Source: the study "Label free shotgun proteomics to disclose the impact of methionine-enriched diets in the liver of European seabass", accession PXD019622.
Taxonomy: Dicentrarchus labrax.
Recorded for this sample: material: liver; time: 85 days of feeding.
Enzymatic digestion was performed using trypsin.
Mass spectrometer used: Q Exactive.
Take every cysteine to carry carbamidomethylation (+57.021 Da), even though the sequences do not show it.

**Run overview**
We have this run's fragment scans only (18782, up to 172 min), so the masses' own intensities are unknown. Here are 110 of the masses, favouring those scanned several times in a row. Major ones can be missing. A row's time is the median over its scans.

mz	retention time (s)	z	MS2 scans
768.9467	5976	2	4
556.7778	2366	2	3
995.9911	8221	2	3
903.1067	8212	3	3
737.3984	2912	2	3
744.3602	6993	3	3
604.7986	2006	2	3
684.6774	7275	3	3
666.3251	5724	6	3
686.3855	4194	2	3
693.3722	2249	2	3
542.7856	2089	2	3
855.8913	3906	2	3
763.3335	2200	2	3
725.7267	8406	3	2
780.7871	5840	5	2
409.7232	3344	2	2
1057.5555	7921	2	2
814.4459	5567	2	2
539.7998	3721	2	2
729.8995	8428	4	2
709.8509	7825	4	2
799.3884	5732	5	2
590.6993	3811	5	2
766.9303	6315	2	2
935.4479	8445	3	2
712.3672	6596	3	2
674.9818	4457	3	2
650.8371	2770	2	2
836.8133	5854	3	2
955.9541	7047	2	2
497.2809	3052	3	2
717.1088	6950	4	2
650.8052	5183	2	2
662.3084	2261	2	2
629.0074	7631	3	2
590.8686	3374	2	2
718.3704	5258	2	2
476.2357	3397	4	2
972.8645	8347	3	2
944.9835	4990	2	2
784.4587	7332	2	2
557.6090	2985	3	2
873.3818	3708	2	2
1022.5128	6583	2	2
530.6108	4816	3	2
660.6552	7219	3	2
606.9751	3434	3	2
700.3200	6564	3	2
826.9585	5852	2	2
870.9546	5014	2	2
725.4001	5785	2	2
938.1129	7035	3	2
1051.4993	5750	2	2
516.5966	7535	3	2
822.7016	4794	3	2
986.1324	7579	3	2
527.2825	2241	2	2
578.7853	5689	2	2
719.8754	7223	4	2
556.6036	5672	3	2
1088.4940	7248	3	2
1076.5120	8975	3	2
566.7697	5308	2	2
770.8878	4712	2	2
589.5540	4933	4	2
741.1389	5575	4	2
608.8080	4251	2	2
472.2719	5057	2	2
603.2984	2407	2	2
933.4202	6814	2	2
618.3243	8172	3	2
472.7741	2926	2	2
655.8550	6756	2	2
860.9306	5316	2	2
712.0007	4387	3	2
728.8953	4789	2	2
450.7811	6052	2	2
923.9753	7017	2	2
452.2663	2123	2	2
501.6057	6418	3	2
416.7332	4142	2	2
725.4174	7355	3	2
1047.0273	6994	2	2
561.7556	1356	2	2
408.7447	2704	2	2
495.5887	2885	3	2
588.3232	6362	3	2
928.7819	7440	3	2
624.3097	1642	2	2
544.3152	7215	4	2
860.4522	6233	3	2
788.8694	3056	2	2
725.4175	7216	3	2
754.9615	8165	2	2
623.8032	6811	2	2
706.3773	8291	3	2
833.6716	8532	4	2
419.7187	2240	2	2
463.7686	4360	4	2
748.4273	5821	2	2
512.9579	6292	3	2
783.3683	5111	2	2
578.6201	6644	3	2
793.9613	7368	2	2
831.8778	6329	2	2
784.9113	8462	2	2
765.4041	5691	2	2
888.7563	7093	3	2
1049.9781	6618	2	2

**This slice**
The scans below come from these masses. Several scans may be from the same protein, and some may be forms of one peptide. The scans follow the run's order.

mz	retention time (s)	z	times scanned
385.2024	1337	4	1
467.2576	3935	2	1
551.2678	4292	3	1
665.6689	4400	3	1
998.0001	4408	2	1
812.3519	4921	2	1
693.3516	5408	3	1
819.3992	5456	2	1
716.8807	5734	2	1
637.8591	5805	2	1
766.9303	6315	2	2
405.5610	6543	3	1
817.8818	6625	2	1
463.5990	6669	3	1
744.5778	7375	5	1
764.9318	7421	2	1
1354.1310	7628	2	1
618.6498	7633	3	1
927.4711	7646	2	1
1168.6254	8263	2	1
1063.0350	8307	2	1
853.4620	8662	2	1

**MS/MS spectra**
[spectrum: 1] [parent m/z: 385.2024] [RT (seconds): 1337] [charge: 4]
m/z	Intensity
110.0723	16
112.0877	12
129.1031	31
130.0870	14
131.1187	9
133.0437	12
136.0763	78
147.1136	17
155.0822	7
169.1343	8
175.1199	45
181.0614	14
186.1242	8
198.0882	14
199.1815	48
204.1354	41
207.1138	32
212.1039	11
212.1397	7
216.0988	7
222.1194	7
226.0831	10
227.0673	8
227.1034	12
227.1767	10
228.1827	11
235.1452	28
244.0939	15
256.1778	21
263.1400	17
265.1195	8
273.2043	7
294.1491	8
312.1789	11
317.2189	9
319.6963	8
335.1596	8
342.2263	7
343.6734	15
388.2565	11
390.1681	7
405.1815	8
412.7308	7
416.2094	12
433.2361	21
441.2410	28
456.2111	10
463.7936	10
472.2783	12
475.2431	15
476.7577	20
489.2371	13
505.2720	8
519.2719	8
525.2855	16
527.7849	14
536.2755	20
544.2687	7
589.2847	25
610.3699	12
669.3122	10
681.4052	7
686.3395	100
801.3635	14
Assignment: VYEPPAGGEGHLRR
Posterior probability: 0.99
Protein: Tumor necrosis factor ligand superfamily member 10 (A0A8C4H9Z6)
Fragment matches: y1 (175.1199); y5^2 (319.6963); y7^2 (412.7308); y8^2 (441.2410); y9^2 (476.7577); y10^2 (525.2855); b2 (263.1400); b4 (489.2371); a2 (235.1452); internal GGE-18 (226.0831); internal GGE (244.0939); internal YEP (390.1681); imm H (110.0723); imm R-17 (112.0877); imm Y (136.0763)

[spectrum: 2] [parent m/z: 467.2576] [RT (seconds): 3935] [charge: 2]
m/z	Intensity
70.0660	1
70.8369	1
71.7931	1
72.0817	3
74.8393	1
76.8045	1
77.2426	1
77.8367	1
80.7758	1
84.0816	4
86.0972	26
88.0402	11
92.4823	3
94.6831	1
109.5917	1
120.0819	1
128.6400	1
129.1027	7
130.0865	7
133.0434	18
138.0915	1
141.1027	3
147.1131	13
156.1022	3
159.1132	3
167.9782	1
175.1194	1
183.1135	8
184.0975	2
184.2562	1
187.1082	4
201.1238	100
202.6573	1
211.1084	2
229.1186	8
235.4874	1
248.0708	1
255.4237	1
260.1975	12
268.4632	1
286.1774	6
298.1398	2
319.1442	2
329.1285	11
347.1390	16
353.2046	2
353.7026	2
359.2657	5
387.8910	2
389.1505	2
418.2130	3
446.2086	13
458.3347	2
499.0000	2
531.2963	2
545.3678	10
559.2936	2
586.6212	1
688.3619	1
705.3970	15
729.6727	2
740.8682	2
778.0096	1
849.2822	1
Assignment: DLCSVVIK
Posterior probability: 0.99
Protein: Acetyl-CoA acetyltransferase 2 (A0A8C4HHW6)
Fragment matches: y1 (147.1131); y2 (260.1975); y3 (359.2657); y4 (458.3347); y5 (545.3678); y6 (705.3970); y6^2 (353.2046); b2 (229.1186); b3 (389.1505); y1-18 (129.1027); y1-17 (130.0865); b2-18 (211.1084); a1 (88.0402); a2 (201.1238); internal SV-28 (159.1132); internal SV (187.1082); internal CS (248.0708); internal SVV (286.1774); internal CSV-18 (329.1285); internal CSV (347.1390); internal CSVV (446.2086); imm V (72.0817); imm K-17 (84.0816); imm L/I (86.0972); imm C(cam) (133.0434)

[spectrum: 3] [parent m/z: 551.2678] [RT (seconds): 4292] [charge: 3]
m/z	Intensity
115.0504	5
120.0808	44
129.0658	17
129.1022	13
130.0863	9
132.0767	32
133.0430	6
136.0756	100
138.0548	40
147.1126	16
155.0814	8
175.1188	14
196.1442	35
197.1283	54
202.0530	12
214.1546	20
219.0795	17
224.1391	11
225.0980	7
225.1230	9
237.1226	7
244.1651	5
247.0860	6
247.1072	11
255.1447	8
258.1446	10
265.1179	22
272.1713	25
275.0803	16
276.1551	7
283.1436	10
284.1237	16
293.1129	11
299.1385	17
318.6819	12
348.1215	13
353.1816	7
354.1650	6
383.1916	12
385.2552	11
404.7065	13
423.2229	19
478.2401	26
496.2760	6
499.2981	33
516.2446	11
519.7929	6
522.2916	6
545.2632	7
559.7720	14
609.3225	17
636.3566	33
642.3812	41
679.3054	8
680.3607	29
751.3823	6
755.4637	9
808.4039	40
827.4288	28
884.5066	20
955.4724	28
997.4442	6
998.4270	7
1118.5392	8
Assignment: QIEYYFGDHNLPR
Posterior probability: 0.99
Protein: Small RNA binding exonuclease protection factor La (ssb, A0A8C4IQ95)
Fragment matches: y1 (175.1188); y2 (272.1713); y3 (385.2552); y4 (499.2981); y5 (636.3566); y5^2 (318.6819); y6 (751.3823); y7 (808.4039); y7^2 (404.7065); y8 (955.4724); y8^2 (478.2401); y9 (1118.5392); y9^2 (559.7720); y2-17 (255.1447); b2-18 (224.1391); b2-17 (225.1230); b3-18 (353.1816); b3-17 (354.1650); b4-18 (516.2446); b5-18 (679.3054); b8-18 (998.4270); a2 (214.1546); precursor-18^3 (545.2632); internal EY-28 (265.1179); internal EY (293.1129); imm F (120.0808); imm Y (136.0756)
Likely interfering peptide: NCFASVFEK, charge 2, m/z 551.26; its peaks: y1 (147.1126); b2 (275.0803); y2 (276.1551); y3 (423.2229); y4 (522.2916); y5 (609.3225); y6 (680.3607); y7 (827.4288)

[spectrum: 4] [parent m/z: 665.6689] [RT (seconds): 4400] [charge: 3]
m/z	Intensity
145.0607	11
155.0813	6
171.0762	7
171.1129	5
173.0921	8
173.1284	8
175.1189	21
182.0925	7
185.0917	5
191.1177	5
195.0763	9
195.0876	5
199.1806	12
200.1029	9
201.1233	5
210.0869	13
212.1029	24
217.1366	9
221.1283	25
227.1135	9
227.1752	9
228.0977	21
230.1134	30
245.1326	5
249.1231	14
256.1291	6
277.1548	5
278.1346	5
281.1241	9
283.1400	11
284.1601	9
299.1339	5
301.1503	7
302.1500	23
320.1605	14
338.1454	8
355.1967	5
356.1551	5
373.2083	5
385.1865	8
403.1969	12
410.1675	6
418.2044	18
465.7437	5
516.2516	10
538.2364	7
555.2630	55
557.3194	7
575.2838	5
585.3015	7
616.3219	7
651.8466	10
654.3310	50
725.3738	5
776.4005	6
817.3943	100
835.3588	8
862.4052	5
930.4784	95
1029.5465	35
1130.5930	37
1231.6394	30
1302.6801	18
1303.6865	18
Assignment: GSTQATFATTVLYVHNER
Posterior probability: 0.99
Protein: Glucose-6-phosphate 1-dehydrogenase (A0A8C4NZR9)
Fragment matches: y1 (175.1189); y3 (418.2044); y4 (555.2630); y4^2 (278.1346); y5 (654.3310); y6 (817.3943); y7 (930.4784); y7^2 (465.7437); y8 (1029.5465); y9 (1130.5930); y10 (1231.6394); y10^2 (616.3219); y11 (1302.6801); y11^2 (651.8466); y12^2 (725.3738); b2 (145.0607); y4-17 (538.2364); b3-18 (228.0977); b4-18 (356.1551); internal AT-18 (155.0813); internal AT (173.0921); internal TV-28 (173.1284); internal QA (200.1029); internal TV (201.1233); internal TQ-18 (212.1029); internal TF-28 (221.1283); internal TQ (230.1134); internal TF (249.1231); internal LY (277.1548); internal TQA-18 (283.1400); internal TQA (301.1503); internal ATF-18 (302.1500); internal ATF (320.1605); internal ATTV (373.2083); y11 iso1 (1303.6865)

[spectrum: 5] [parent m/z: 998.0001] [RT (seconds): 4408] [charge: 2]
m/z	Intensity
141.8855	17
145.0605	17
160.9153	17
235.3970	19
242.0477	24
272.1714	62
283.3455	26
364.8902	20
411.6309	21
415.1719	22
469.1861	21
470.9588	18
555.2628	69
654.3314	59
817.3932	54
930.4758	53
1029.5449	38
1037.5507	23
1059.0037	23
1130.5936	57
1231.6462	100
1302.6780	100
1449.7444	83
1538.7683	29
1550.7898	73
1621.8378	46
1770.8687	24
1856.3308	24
The same neutral mass as scan 4, in a different charge state and at about the same time. Shared peaks include that scan's y4, y5, y6, y7, y8, y9, y10 and y11.
Assignment: GSTQATFATTVLYVHNER
Posterior probability: 0.99
Protein: Glucose-6-phosphate 1-dehydrogenase (A0A8C4NZR9)
Fragment matches: y4 (555.2628); y5 (654.3314); y6 (817.3932); y7 (930.4758); y8 (1029.5449); y9 (1130.5936); y10 (1231.6462); y11 (1302.6780); y12 (1449.7444); y13 (1550.7898); y14 (1621.8378); b2 (145.0605)

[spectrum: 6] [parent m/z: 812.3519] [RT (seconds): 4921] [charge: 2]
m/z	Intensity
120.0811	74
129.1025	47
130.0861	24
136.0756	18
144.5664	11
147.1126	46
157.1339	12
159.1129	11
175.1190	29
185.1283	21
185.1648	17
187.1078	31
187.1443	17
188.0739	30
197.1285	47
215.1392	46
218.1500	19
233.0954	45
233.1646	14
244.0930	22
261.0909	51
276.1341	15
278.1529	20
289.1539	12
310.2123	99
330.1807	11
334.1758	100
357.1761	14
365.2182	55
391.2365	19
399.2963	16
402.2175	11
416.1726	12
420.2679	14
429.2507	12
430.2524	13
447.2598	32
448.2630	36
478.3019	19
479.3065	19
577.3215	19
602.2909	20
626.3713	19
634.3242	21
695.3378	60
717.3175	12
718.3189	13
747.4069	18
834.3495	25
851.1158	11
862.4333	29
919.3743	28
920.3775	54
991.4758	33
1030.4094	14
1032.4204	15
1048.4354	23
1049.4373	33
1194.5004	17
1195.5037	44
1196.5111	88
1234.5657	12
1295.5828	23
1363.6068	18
Assignment: MEEDQEDLNELMK
Posterior probability: 0.90
Protein: Myosin XVIIIAb (myo18ab, A0A8C4GJL4)
Fragment matches: y1 (147.1126); y2 (278.1529); y3 (391.2365); y5 (634.3242); y6 (747.4069); y7 (862.4333); y8 (991.4758); y10 (1234.5657); y11 (1363.6068); b2 (261.0909); y1-18 (129.1025); y1-17 (130.0861); a2 (233.0954)

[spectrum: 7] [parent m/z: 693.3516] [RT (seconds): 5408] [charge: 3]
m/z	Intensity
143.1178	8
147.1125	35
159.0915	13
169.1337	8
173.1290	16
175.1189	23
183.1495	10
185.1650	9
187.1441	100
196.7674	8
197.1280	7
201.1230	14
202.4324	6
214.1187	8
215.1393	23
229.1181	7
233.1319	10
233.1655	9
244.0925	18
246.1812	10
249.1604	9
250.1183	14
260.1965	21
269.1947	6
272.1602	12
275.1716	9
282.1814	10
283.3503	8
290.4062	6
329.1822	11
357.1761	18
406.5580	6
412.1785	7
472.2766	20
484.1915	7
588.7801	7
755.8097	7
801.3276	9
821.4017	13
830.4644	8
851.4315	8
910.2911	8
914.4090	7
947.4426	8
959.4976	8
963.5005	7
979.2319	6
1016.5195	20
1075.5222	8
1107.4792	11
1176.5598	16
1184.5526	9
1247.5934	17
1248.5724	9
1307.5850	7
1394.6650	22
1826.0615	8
Assignment: TLGADLIFACGETEKPEVK
Posterior probability: 0.99
Protein: Microtubule-actin cross-linking factor 1 (macf1a, A0A8C4I9L4)
Fragment matches: y1 (147.1125); y2 (246.1812); y4 (472.2766); y7 (830.4644); y8 (959.4976); y9 (1016.5195); y10 (1176.5598); y10^2 (588.7801); y11 (1247.5934); y12 (1394.6650); b2 (215.1393); b3 (272.1602); b2-18 (197.1280); a2 (187.1441); internal DL-28 (201.1230); internal DL (229.1181); internal GAD (244.0925); internal LGAD (357.1761)

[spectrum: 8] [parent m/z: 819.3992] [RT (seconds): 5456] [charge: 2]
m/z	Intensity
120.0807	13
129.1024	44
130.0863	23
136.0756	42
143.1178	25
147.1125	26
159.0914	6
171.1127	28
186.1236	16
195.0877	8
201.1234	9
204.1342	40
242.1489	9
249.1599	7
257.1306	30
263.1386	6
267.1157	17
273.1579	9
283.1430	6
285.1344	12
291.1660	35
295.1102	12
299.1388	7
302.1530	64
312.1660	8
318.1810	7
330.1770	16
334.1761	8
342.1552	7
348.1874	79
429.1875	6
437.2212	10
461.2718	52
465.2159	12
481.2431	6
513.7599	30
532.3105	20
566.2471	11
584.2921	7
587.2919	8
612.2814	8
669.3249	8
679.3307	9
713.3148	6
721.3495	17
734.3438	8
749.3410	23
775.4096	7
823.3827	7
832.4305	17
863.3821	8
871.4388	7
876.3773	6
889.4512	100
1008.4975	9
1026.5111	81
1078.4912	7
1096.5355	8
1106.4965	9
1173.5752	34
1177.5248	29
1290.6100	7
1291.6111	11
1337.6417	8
Assignment: GLMYFHGGGWALGSGK
Posterior probability: 0.99
Protein: Tumor necrosis factor ligand superfamily member 10 (A0A8C4H9Z6)
Fragment matches: y1 (147.1125); y2 (204.1342); y3 (291.1660); y4 (348.1874); y5 (461.2718); y6 (532.3105); y8 (775.4096); y9 (832.4305); y10 (889.4512); y11 (1026.5111); y11^2 (513.7599); y12 (1173.5752); y12^2 (587.2919); y14^2 (734.3438); b2 (171.1127); b3 (302.1530); b4 (465.2159); b5 (612.2814); b6 (749.3410); b8 (863.3821); b10 (1106.4965); b11 (1177.5248); b12 (1290.6100); y1-18 (129.1024); y1-17 (130.0863); y2-18 (186.1236); y3-18 (273.1579); y4-18 (330.1770); y10-18 (871.4388); y11-18 (1008.4975); a2 (143.1178); a4 (437.2212); a5 (584.2921); a6 (721.3495); a10 (1078.4912); internal HG (195.0877); internal ALG (242.1489); internal MY-28 (267.1157); internal FH (285.1344); internal MY (295.1102); internal FHG (342.1552); imm F (120.0807); imm Y (136.0756); imm W (159.0914); b12 iso1 (1291.6111)

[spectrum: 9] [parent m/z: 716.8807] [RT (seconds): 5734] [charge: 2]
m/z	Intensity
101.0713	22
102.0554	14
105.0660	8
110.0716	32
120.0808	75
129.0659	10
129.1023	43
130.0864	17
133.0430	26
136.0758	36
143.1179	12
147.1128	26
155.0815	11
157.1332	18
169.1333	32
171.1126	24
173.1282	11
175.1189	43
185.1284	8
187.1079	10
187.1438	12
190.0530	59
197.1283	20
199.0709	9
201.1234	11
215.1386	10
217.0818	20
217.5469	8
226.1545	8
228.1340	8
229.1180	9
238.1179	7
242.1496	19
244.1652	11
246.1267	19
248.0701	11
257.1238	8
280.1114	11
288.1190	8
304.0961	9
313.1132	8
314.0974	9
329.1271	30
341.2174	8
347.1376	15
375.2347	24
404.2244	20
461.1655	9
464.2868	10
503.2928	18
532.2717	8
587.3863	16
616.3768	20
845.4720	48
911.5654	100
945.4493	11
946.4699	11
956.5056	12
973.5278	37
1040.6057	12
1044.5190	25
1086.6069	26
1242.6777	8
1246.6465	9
Assignment: VSCLQEELVSLR
Posterior probability: 0.90
Protein: Microtubule-actin cross-linking factor 1 (macf1a, A0A8C4I9L4)
Fragment matches: y1 (175.1189); y3 (375.2347); y5 (587.3863); y7 (845.4720); y8 (973.5278); y9 (1086.6069); y10 (1246.6465); b2 (187.1079); b3 (347.1376); y8-17 (956.5056); b3-18 (329.1271); imm Q (101.0713); imm E (102.0554); imm C(cam) (133.0430)

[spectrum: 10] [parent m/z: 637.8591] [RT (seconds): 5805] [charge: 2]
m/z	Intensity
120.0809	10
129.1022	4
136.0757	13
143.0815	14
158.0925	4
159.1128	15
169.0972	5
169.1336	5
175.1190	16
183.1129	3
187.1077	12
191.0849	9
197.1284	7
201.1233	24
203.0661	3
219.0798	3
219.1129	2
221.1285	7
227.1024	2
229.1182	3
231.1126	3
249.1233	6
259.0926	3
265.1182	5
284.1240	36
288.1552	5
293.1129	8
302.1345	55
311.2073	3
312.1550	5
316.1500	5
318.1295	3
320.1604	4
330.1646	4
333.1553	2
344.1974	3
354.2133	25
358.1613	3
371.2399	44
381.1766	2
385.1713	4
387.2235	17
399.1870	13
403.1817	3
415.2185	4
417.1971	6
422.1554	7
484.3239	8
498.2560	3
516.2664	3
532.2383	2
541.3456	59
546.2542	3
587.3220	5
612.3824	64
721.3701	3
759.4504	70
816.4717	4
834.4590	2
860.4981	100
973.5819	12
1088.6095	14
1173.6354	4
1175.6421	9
Assignment: VSDITFAGIPVR
Posterior probability: 0.99
Protein: Tumor necrosis factor ligand superfamily member 10 (A0A8C4H9Z6)
Fragment matches: y1 (175.1190); y3 (371.2399); y4 (484.3239); y5 (541.3456); y6 (612.3824); y7 (759.4504); y8 (860.4981); y9 (973.5819); y10 (1088.6095); y11 (1175.6421); b2 (187.1077); b3 (302.1345); b4 (415.2185); b5 (516.2664); y1-17 (158.0925); y3-17 (354.2133); b2-18 (169.0972); b3-18 (284.1240); b5-18 (498.2560); a2 (159.1128); a4 (387.2235); internal PV-28 (169.1336); internal PV (197.1284); internal DI-28 (201.1233); internal SD (203.0661); internal FA (219.1129); internal TF-28 (221.1285); internal DI (229.1182); internal TF-18 (231.1126); internal TF (249.1233); internal DIT-18 (312.1550); internal SDI (316.1500); internal TFA (320.1604); internal DIT (330.1646); internal SDIT (417.1971); imm F (120.0809)

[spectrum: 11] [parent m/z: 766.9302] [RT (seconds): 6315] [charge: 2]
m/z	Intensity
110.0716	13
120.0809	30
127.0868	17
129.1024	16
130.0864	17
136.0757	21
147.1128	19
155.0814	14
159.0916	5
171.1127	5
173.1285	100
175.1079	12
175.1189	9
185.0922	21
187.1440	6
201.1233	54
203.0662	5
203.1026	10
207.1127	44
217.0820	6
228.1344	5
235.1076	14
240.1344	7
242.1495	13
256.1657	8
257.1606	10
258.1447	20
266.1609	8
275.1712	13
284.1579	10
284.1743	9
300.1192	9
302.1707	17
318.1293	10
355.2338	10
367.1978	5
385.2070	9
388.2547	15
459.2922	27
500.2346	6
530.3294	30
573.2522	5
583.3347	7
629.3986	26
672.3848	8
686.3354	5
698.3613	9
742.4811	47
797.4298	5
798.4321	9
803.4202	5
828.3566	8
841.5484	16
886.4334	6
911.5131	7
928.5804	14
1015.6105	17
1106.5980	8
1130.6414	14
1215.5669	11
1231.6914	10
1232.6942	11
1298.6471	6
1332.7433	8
Assignment: SLTTDSSVIVAALQK
Posterior probability: 0.99
Protein: Small RNA binding exonuclease protection factor La (ssb, A0A8C4IQ95)
Fragment matches: y1 (147.1128); y2 (275.1712); y3 (388.2547); y4 (459.2922); y5 (530.3294); y6 (629.3986); y7 (742.4811); y8 (841.5484); y9 (928.5804); y10 (1015.6105); y11 (1130.6414); y12 (1231.6914); y13 (1332.7433); b2 (201.1233); b3 (302.1707); y1-18 (129.1024); y1-17 (130.0864); y2-18 (257.1606); y2-17 (258.1447); b3-18 (284.1579); b4-18 (385.2070); b5-18 (500.2346); a2 (173.1285); internal VA (171.1127); internal TT-28 (175.1079); internal TT-18 (185.0922); internal DS (203.0662); internal TT (203.1026); internal TD (217.0820); internal LQ (242.1495); internal AAL (256.1657); internal TTD-18 (300.1192); internal TTD (318.1293); internal IVAA (355.2338); y12 iso1 (1232.6942)

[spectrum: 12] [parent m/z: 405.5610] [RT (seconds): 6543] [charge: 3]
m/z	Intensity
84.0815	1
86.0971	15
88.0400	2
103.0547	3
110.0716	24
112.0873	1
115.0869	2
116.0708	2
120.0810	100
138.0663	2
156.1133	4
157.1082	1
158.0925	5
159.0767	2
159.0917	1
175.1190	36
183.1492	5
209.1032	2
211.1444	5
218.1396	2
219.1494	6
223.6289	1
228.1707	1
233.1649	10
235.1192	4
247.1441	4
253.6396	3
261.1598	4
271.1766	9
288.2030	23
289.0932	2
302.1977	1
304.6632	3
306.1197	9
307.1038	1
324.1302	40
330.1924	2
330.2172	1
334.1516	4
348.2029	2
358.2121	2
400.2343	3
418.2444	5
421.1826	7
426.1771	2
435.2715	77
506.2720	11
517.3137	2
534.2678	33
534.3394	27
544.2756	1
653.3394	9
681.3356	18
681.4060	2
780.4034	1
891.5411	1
Assignment: DAHPLFVFLR
Posterior probability: 0.99
Protein: Glutathione peroxidase (A0A8P4G275)
Fragment matches: y1 (175.1190); y2 (288.2030); y3 (435.2715); y3^2 (218.1396); y4 (534.3394); y5 (681.4060); y7 (891.5411); b3 (324.1302); b4 (421.1826); b5 (534.2678); b6 (681.3356); b7 (780.4034); y1-18 (157.1082); y1-17 (158.0925); y2-17 (271.1766); y3-17 (418.2444); y4-17 (517.3137); b3-18 (306.1197); a1 (88.0400); a2 (159.0767); a5 (506.2720); a6 (653.3394); internal PL-28 (183.1492); internal AH (209.1032); internal PL (211.1444); internal FV-28 (219.1494); internal LF-28 (233.1649); internal HP (235.1192); internal FV (247.1441); internal LF (261.1598); internal HPL (348.2029); internal PLF (358.2121); imm L/I (86.0971); imm H (110.0716); imm R-17 (112.0873); imm F (120.0810)

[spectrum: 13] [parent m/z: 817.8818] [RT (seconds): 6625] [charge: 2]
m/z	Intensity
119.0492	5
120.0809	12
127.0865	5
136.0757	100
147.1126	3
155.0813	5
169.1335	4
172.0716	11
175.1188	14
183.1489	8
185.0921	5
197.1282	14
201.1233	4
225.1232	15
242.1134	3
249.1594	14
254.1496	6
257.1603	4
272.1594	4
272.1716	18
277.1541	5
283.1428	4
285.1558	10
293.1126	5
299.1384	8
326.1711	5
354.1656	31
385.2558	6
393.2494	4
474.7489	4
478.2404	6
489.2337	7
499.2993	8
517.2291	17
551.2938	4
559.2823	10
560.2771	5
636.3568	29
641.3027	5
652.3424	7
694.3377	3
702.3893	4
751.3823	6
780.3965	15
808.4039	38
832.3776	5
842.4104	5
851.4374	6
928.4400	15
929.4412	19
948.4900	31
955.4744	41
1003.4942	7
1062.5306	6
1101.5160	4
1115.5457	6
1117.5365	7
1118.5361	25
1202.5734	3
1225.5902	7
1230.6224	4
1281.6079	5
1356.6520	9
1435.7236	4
Against scan 3, the neutral mass is about 17.03 Da lighter. Recurring here: scan 3's y3, y4, y5, y6, y7, y8, y8^2 and y9.
Assignment: (pyro)-QIEYYFGDHNLPR
Posterior probability: 0.99
Protein: Small RNA binding exonuclease protection factor La (ssb, A0A8C4IQ95)
Fragment matches: y1 (175.1188); y2 (272.1716); y3 (385.2558); y4 (499.2993); y5 (636.3568); y6 (751.3823); y7 (808.4039); y8 (955.4744); y8^2 (478.2404); y9 (1118.5361); y10 (1281.6079); y10^2 (641.3027); b2 (225.1232); b3 (354.1656); b4 (517.2291); y9-17 (1101.5160); a2 (197.1282); a3 (326.1711); a4 (489.2337); internal EY (293.1126); imm F (120.0809); imm Y (136.0757)

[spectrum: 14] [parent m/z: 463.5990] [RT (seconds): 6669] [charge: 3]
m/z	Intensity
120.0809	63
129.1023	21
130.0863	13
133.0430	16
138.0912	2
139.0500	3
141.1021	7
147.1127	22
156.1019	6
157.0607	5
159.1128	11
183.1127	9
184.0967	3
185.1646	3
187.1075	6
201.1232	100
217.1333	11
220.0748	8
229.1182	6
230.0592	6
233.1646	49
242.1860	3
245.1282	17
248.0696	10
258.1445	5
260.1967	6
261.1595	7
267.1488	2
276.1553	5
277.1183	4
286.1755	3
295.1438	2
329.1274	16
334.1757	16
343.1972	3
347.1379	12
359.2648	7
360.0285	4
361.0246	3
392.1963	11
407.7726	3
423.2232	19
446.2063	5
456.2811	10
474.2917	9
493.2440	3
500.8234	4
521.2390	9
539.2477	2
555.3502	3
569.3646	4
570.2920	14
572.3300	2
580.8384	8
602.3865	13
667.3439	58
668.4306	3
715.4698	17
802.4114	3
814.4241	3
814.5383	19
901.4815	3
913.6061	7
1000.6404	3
Compared with scan 2, this peptide measures about 455.27 Da heavier. Recurring here: that scan's b2, y1, y2 and y3. Moved by the same mass, divided by the ion's charge: scan 2's y4 to 913.6061 (y8 here), y5 to 1000.6404 (y9 here), y6^2 to 580.8384 (y10^2 here).
Assignment: DLCSVVIKDVLK
Posterior probability: 0.99
Protein: Acetyl-CoA acetyltransferase 2 (A0A8C4HHW6)
Fragment matches: y1 (147.1127); y2 (260.1967); y3 (359.2648); y4 (474.2917); y5 (602.3865); y6 (715.4698); y7 (814.5383); y7^2 (407.7726); y8 (913.6061); y9 (1000.6404); y9^2 (500.8234); y10^2 (580.8384); b2 (229.1182); y1-18 (129.1023); y1-17 (130.0863); y2-18 (242.1860); y4-18 (456.2811); y10-17^2 (572.3300); a2 (201.1232); internal SVV (286.1755); internal CSV-18 (329.1274); internal KDV (343.1972); internal CSV (347.1379); internal CSVV (446.2063); imm C(cam) (133.0430)

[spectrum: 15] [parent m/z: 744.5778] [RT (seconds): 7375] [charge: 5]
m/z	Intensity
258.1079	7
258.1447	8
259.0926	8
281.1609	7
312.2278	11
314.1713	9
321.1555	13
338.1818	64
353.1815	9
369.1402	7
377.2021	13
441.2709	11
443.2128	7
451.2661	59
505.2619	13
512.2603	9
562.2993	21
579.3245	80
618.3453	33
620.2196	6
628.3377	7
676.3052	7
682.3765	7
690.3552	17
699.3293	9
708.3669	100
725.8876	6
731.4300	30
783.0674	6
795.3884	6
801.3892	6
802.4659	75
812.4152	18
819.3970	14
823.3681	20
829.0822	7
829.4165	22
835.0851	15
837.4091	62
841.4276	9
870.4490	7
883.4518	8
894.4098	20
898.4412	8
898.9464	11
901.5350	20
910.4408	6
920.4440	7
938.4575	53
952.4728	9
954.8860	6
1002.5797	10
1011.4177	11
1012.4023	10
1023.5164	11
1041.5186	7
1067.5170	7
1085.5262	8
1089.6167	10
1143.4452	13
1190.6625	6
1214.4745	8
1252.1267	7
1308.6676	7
Assignment: VIVEKPFGHDLQSSEELSTHLSSLFTEEQIYR
Posterior probability: 0.90
Protein: Glucose-6-phosphate 1-dehydrogenase (A0A8C4NZR9)
Fragment matches: y2 (338.1818); y3 (451.2661); y4 (579.3245); y5 (708.3669); y6 (837.4091); y7 (938.4575); y8 (1085.5262); b3 (312.2278); b4 (441.2709); b11^2 (618.3453); b12^2 (682.3765); b13^2 (725.8876); b16^2 (898.4412); b21^3 (783.0674); y2-17 (321.1555); y4-17 (562.2993); y5-18 (690.3552); y6-18 (819.3970); y7-18 (920.4440); y8-18 (1067.5170); b23-18^2 (1252.1267); b24-18^2 (1308.6676); internal EQ (258.1079); internal EK (258.1447); internal EE (259.0926); b16^2 iso1 (898.9464)

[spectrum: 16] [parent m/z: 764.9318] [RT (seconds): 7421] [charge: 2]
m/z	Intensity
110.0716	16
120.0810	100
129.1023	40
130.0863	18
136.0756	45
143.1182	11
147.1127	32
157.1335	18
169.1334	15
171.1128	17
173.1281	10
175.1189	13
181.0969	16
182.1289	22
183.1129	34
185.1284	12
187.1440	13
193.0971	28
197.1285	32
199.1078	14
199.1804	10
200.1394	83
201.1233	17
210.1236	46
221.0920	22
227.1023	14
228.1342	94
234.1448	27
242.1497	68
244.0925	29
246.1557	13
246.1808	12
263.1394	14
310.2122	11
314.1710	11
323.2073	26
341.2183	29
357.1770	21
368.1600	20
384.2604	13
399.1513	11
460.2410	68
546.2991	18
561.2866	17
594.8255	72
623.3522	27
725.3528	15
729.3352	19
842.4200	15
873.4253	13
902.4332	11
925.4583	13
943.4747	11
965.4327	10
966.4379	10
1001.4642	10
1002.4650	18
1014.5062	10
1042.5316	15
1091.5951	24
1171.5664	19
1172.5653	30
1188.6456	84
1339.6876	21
Assignment: QVIPPFCNLLTVK
Posterior probability: 0.99
Protein: Importin subunit alpha (A0A8P4G1M5)
Fragment matches: y1 (147.1127); y2 (246.1808); y9 (1091.5951); y9^2 (546.2991); y10 (1188.6456); y10^2 (594.8255); b2 (228.1342); b3 (341.2183); b7 (842.4200); y1-18 (129.1023); y1-17 (130.0863); b2-18 (210.1236); b3-18 (323.2073); a2 (200.1394); internal VIP (310.2122); internal PPFCNL (729.3352); imm F (120.0810)

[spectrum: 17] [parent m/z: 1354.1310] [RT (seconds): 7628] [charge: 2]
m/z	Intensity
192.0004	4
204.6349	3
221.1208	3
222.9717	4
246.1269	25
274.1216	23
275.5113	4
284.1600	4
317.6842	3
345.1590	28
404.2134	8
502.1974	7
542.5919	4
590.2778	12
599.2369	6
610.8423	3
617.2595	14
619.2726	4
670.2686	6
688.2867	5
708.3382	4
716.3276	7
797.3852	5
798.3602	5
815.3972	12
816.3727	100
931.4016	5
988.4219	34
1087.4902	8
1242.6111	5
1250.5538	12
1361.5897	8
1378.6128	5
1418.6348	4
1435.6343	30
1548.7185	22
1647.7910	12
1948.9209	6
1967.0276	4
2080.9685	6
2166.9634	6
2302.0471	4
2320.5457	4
Assignment: CIAPVSMSDVVLGQYVGDPEGEGEAK
Posterior probability: 0.99
Protein: Glucose-6-phosphate 1-dehydrogenase (A0A8C4NZR9)
Fragment matches: y4 (404.2134); y6 (590.2778); y8 (816.3727); y9 (931.4016); y10 (988.4219); y11 (1087.4902); y12 (1250.5538); y13 (1378.6128); y14 (1435.6343); y15 (1548.7185); y16 (1647.7910); y19 (1948.9209); b2 (274.1216); b3 (345.1590); y8-18 (798.3602); y13-17 (1361.5897); y16-18^2 (815.3972); a2 (246.1269); internal PVS (284.1600); internal PVSMSD (617.2595)

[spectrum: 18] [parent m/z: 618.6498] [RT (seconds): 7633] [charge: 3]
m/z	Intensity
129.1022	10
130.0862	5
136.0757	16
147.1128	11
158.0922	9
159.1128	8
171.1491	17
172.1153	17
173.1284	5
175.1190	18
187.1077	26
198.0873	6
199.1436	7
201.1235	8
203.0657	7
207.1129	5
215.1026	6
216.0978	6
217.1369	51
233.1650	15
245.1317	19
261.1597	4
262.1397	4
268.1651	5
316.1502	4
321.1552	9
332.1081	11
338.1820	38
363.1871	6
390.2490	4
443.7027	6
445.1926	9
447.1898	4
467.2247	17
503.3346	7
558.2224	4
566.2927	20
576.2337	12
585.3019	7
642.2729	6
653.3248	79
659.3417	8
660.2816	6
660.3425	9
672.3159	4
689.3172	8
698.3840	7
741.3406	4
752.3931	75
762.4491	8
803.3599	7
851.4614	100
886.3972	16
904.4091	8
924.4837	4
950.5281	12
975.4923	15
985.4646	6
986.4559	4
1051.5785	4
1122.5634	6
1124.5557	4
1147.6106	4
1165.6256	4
Assignment: MLSDELNTVVVSVEYR
Posterior probability: 0.99
Protein: Tumor necrosis factor ligand superfamily member 10 (A0A8C4H9Z6)
Fragment matches: y1 (175.1190); y2 (338.1820); y3 (467.2247); y4 (566.2927); y5 (653.3248); y6 (752.3931); y7 (851.4614); y8 (950.5281); y9 (1051.5785); y10 (1165.6256); b2 (245.1317); b4 (447.1898); b5 (576.2337); b6 (689.3172); b7 (803.3599); b8 (904.4091); y1-17 (158.0922); y2-17 (321.1552); y10-18 (1147.6106); b5-18 (558.2224); b8-18 (886.3972); b9-18 (985.4646); b9-17 (986.4559); a2 (217.1369); internal VS-28 (159.1128); internal VV-28 (171.1491); internal LS-28 (173.1284); internal VS (187.1077); internal NT-18 (198.0873); internal VV (199.1436); internal LS (201.1235); internal SD (203.0657); internal NT (216.0978); internal LSD (316.1502); internal SDE (332.1081); internal LSDE (445.1926); imm Y (136.0757)

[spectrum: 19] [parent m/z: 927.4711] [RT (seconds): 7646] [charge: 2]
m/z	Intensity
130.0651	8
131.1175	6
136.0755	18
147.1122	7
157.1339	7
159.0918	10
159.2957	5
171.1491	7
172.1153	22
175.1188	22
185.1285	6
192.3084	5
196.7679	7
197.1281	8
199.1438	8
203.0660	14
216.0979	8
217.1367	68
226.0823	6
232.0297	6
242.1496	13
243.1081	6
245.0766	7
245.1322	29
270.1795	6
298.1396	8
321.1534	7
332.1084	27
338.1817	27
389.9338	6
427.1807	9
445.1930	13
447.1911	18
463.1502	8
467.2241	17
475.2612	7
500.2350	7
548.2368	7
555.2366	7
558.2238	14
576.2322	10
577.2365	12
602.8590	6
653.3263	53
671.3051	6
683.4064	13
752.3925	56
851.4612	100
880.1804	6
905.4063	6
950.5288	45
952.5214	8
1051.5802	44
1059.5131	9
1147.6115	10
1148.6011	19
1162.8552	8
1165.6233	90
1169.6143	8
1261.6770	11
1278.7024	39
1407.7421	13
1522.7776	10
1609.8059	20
The same neutral mass as scan 18, at another charge and at about the same time. Recurring here: that scan's y2, y3, y5, y6, y7, y8, y9 and y10.
Assignment: MLSDELNTVVVSVEYR
Posterior probability: 0.99
Protein: Tumor necrosis factor ligand superfamily member 10 (A0A8C4H9Z6)
Fragment matches: y1 (175.1188); y2 (338.1817); y3 (467.2241); y5 (653.3263); y6 (752.3925); y7 (851.4612); y8 (950.5288); y9 (1051.5802); y10 (1165.6233); y11 (1278.7024); y12 (1407.7421); y13 (1522.7776); y14 (1609.8059); b2 (245.1322); b4 (447.1911); b5 (576.2322); y2-17 (321.1534); y10-18 (1147.6115); y10-17 (1148.6011); y11-17 (1261.6770); b5-18 (558.2238); b6-18 (671.3051); a2 (217.1367); a5 (548.2368); internal VV-28 (171.1491); internal VV (199.1438); internal SD (203.0660); internal NT (216.0979); internal DE (245.0766); internal SDE (332.1084); internal LSDE (445.1930); imm Y (136.0755)

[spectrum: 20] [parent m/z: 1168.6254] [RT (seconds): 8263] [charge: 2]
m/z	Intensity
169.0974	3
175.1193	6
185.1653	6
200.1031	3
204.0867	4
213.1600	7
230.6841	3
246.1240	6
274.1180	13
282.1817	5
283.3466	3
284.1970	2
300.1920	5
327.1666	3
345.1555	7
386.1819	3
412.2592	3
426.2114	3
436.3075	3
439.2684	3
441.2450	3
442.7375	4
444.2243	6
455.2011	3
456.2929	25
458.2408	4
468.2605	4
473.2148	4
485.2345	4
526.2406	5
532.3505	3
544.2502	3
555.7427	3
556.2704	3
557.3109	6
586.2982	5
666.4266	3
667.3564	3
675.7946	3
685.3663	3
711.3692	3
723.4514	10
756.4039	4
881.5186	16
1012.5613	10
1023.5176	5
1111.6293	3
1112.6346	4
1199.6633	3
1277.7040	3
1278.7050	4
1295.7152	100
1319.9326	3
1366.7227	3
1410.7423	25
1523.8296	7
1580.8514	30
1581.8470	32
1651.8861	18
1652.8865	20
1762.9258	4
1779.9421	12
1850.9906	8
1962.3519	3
Assignment: IVSWAQAGLDPSVMGTGPIPAIR
Posterior probability: 0.99
Protein: Acetyl-CoA acetyltransferase 2 (A0A8C4HHW6)
Fragment matches: y1 (175.1193); y4 (456.2929); y6 (666.4266); y7 (723.4514); y9 (881.5186); y10 (1012.5613); y11 (1111.6293); y13 (1295.7152); y14 (1410.7423); y15 (1523.8296); y16 (1580.8514); y17 (1651.8861); y18 (1779.9421); y19 (1850.9906); b2 (213.1600); b3 (300.1920); b5 (557.3109); b6 (685.3663); b7 (756.4039); y4-17 (439.2684); y13-18 (1277.7040); y18-17 (1762.9258); b3-18 (282.1817); b4-18 (468.2605); b6-18 (667.3564); b10-18 (1023.5176); a2 (185.1653); internal PA (169.0974); internal AQ (200.1031); internal SW-28 (246.1240); internal SW (274.1180); internal SWA (345.1555); internal WAQ (386.1819); internal VSWA (444.2243); internal SWAQ (473.2148); y11 iso1 (1112.6346); y13-18 iso1 (1278.7050); y16 iso1 (1581.8470); y17 iso1 (1652.8865)

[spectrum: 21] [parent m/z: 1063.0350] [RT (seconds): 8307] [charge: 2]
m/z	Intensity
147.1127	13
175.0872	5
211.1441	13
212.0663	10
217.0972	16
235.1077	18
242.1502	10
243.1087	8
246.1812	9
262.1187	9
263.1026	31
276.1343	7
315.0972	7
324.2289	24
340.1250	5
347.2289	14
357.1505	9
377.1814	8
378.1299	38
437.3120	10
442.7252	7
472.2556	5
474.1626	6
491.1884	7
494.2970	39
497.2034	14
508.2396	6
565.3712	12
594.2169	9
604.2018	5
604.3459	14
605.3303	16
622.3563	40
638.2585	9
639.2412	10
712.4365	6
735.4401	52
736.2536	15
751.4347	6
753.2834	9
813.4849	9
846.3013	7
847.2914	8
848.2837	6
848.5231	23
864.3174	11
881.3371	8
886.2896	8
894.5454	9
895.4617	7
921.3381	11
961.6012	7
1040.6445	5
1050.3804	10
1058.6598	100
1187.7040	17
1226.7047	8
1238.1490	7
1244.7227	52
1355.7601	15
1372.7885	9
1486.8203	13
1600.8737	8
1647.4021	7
Assignment: FDDFNNQGEPLIIQFTVK
Posterior probability: 0.99
Protein: Calreticulin (A0A8P4GRU2)
Fragment matches: y1 (147.1127); y2 (246.1812); y3 (347.2289); y4 (494.2970); y5 (622.3563); y6 (735.4401); y7 (848.5231); y8 (961.6012); y9 (1058.6598); y10 (1187.7040); y11 (1244.7227); y12 (1372.7885); y13 (1486.8203); y14 (1600.8737); b2 (263.1026); b3 (378.1299); b5 (639.2412); b6 (753.2834); b7 (881.3371); y5-18 (604.3459); y5-17 (605.3303); y9-18 (1040.6445); y11-18 (1226.7047); y12-17 (1355.7601); b6-17 (736.2536); b7-17 (864.3174); b8-17 (921.3381); b9-17 (1050.3804); a2 (235.1077); internal PL (211.1441); internal IQ (242.1502); internal NQ (243.1087); internal FN (262.1187); internal QF (276.1343); internal PLI (324.2289); internal NNQ (357.1505); internal QFT (377.1814); internal PLII (437.3120); internal DFNN (491.1884); internal PLIIQ (565.3712); internal PLIIQF (712.4365)

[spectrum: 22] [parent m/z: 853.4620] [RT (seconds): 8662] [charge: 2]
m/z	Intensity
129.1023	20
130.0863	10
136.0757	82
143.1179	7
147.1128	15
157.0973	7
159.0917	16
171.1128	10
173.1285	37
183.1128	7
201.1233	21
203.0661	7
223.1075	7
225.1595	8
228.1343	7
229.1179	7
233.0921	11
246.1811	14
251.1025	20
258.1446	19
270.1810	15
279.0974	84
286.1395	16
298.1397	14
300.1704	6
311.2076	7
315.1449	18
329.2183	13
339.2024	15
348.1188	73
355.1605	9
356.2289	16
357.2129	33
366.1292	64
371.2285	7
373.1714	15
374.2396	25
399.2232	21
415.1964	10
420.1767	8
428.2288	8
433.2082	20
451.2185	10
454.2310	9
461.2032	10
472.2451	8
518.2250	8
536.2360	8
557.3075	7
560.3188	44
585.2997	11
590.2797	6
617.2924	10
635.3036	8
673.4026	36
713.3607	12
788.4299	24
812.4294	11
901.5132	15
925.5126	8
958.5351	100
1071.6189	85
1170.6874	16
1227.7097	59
Assignment: YDSIGVIGLDLWQVK
Posterior probability: 0.99
Protein: Calreticulin (A0A8P4GRU2)
Fragment matches: y1 (147.1128); y2 (246.1811); y3 (374.2396); y4 (560.3188); y5 (673.4026); y6 (788.4299); y7 (901.5132); y8 (958.5351); y9 (1071.6189); y10 (1170.6874); y11 (1227.7097); b2 (279.0974); b3 (366.1292); b5 (536.2360); b6 (635.3036); y1-18 (129.1023); y1-17 (130.0863); y3-18 (356.2289); y3-17 (357.2129); b3-18 (348.1188); b4-18 (461.2032); b5-18 (518.2250); b6-18 (617.2924); a2 (251.1025); internal IG-28 (143.1179); internal GV (157.0973); internal IG (171.1128); internal SI-28 (173.1285); internal SI-18 (183.1128); internal SI (201.1233); internal DS (203.0661); internal QV (228.1343); internal LD (229.1179); internal SIG (258.1446); internal IGV (270.1810); internal GLD (286.1395); internal LW (300.1704); internal WQ (315.1449); internal DSIG (373.1714); internal IGLD (399.2232); internal DLW (415.1964); internal LWQ (428.2288); imm Y (136.0757); imm W (159.0917)

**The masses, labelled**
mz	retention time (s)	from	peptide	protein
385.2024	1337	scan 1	VYEPPAGGEGHLRR	Tumor necrosis factor ligand superfamily member 10 (A0A8C4H9Z6)
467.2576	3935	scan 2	DLCSVVIK	Acetyl-CoA acetyltransferase 2 (A0A8C4HHW6)
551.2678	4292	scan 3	QIEYYFGDHNLPR	ssb
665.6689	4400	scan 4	GSTQATFATTVLYVHNER	Glucose-6-phosphate 1-dehydrogenase (A0A8C4NZR9)
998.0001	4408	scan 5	GSTQATFATTVLYVHNER	Glucose-6-phosphate 1-dehydrogenase (A0A8C4NZR9)
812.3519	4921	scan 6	MEEDQEDLNELMK	myo18ab
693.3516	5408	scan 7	TLGADLIFACGETEKPEVK	macf1a
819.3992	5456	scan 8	GLMYFHGGGWALGSGK	Tumor necrosis factor ligand superfamily member 10 (A0A8C4H9Z6)
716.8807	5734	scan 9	VSCLQEELVSLR	macf1a
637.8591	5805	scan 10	VSDITFAGIPVR	Tumor necrosis factor ligand superfamily member 10 (A0A8C4H9Z6)
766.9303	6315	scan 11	SLTTDSSVIVAALQK	ssb
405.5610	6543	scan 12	DAHPLFVFLR	Glutathione peroxidase (A0A8P4G275)
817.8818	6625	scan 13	(pyro)-QIEYYFGDHNLPR	ssb
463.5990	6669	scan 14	DLCSVVIKDVLK	Acetyl-CoA acetyltransferase 2 (A0A8C4HHW6)
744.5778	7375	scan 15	VIVEKPFGHDLQSSEELSTHLSSLFTEEQIYR	Glucose-6-phosphate 1-dehydrogenase (A0A8C4NZR9)
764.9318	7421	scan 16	QVIPPFCNLLTVK	Importin subunit alpha (A0A8P4G1M5)
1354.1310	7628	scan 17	CIAPVSMSDVVLGQYVGDPEGEGEAK	Glucose-6-phosphate 1-dehydrogenase (A0A8C4NZR9)
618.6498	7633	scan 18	MLSDELNTVVVSVEYR	Tumor necrosis factor ligand superfamily member 10 (A0A8C4H9Z6)
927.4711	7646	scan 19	MLSDELNTVVVSVEYR	Tumor necrosis factor ligand superfamily member 10 (A0A8C4H9Z6)
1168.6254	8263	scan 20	IVSWAQAGLDPSVMGTGPIPAIR	Acetyl-CoA acetyltransferase 2 (A0A8C4HHW6)
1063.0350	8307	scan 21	FDDFNNQGEPLIIQFTVK	Calreticulin (A0A8P4GRU2)
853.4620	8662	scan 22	YDSIGVIGLDLWQVK	Calreticulin (A0A8P4GRU2)

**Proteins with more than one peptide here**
- Scans 1, 8, 10, 18 and 19: 4 peptides of Tumor necrosis factor ligand superfamily member 10 (A0A8C4H9Z6). These scans cover residues 87-128 and 138-153 of its 738 residues.
- Scans 2, 14 and 20: 3 peptides of Acetyl-CoA acetyltransferase 2 (A0A8C4HHW6). These scans cover residues 32-43 and 280-302 of its 397 residues.
- Scans 3, 11 and 13: 2 peptides of Small RNA binding exonuclease protection factor La (ssb, A0A8C4IQ95). These scans cover residues 18-30 and 58-72 of its 398 residues.
- Scans 4, 5, 15 and 17: 3 peptides of Glucose-6-phosphate 1-dehydrogenase (A0A8C4NZR9). These scans cover residues 194-225, 321-346 and 358-375 of its 542 residues.
- Scans 7 and 9: 2 peptides of Microtubule-actin cross-linking factor 1 (macf1a, A0A8C4I9L4). These scans cover residues 467-478 and 6470-6488 of its 7858 residues.
- Scans 21 and 22: 2 peptides of Calreticulin (A0A8P4GRU2). These scans cover residues 83-100 and 310-324 of its 427 residues.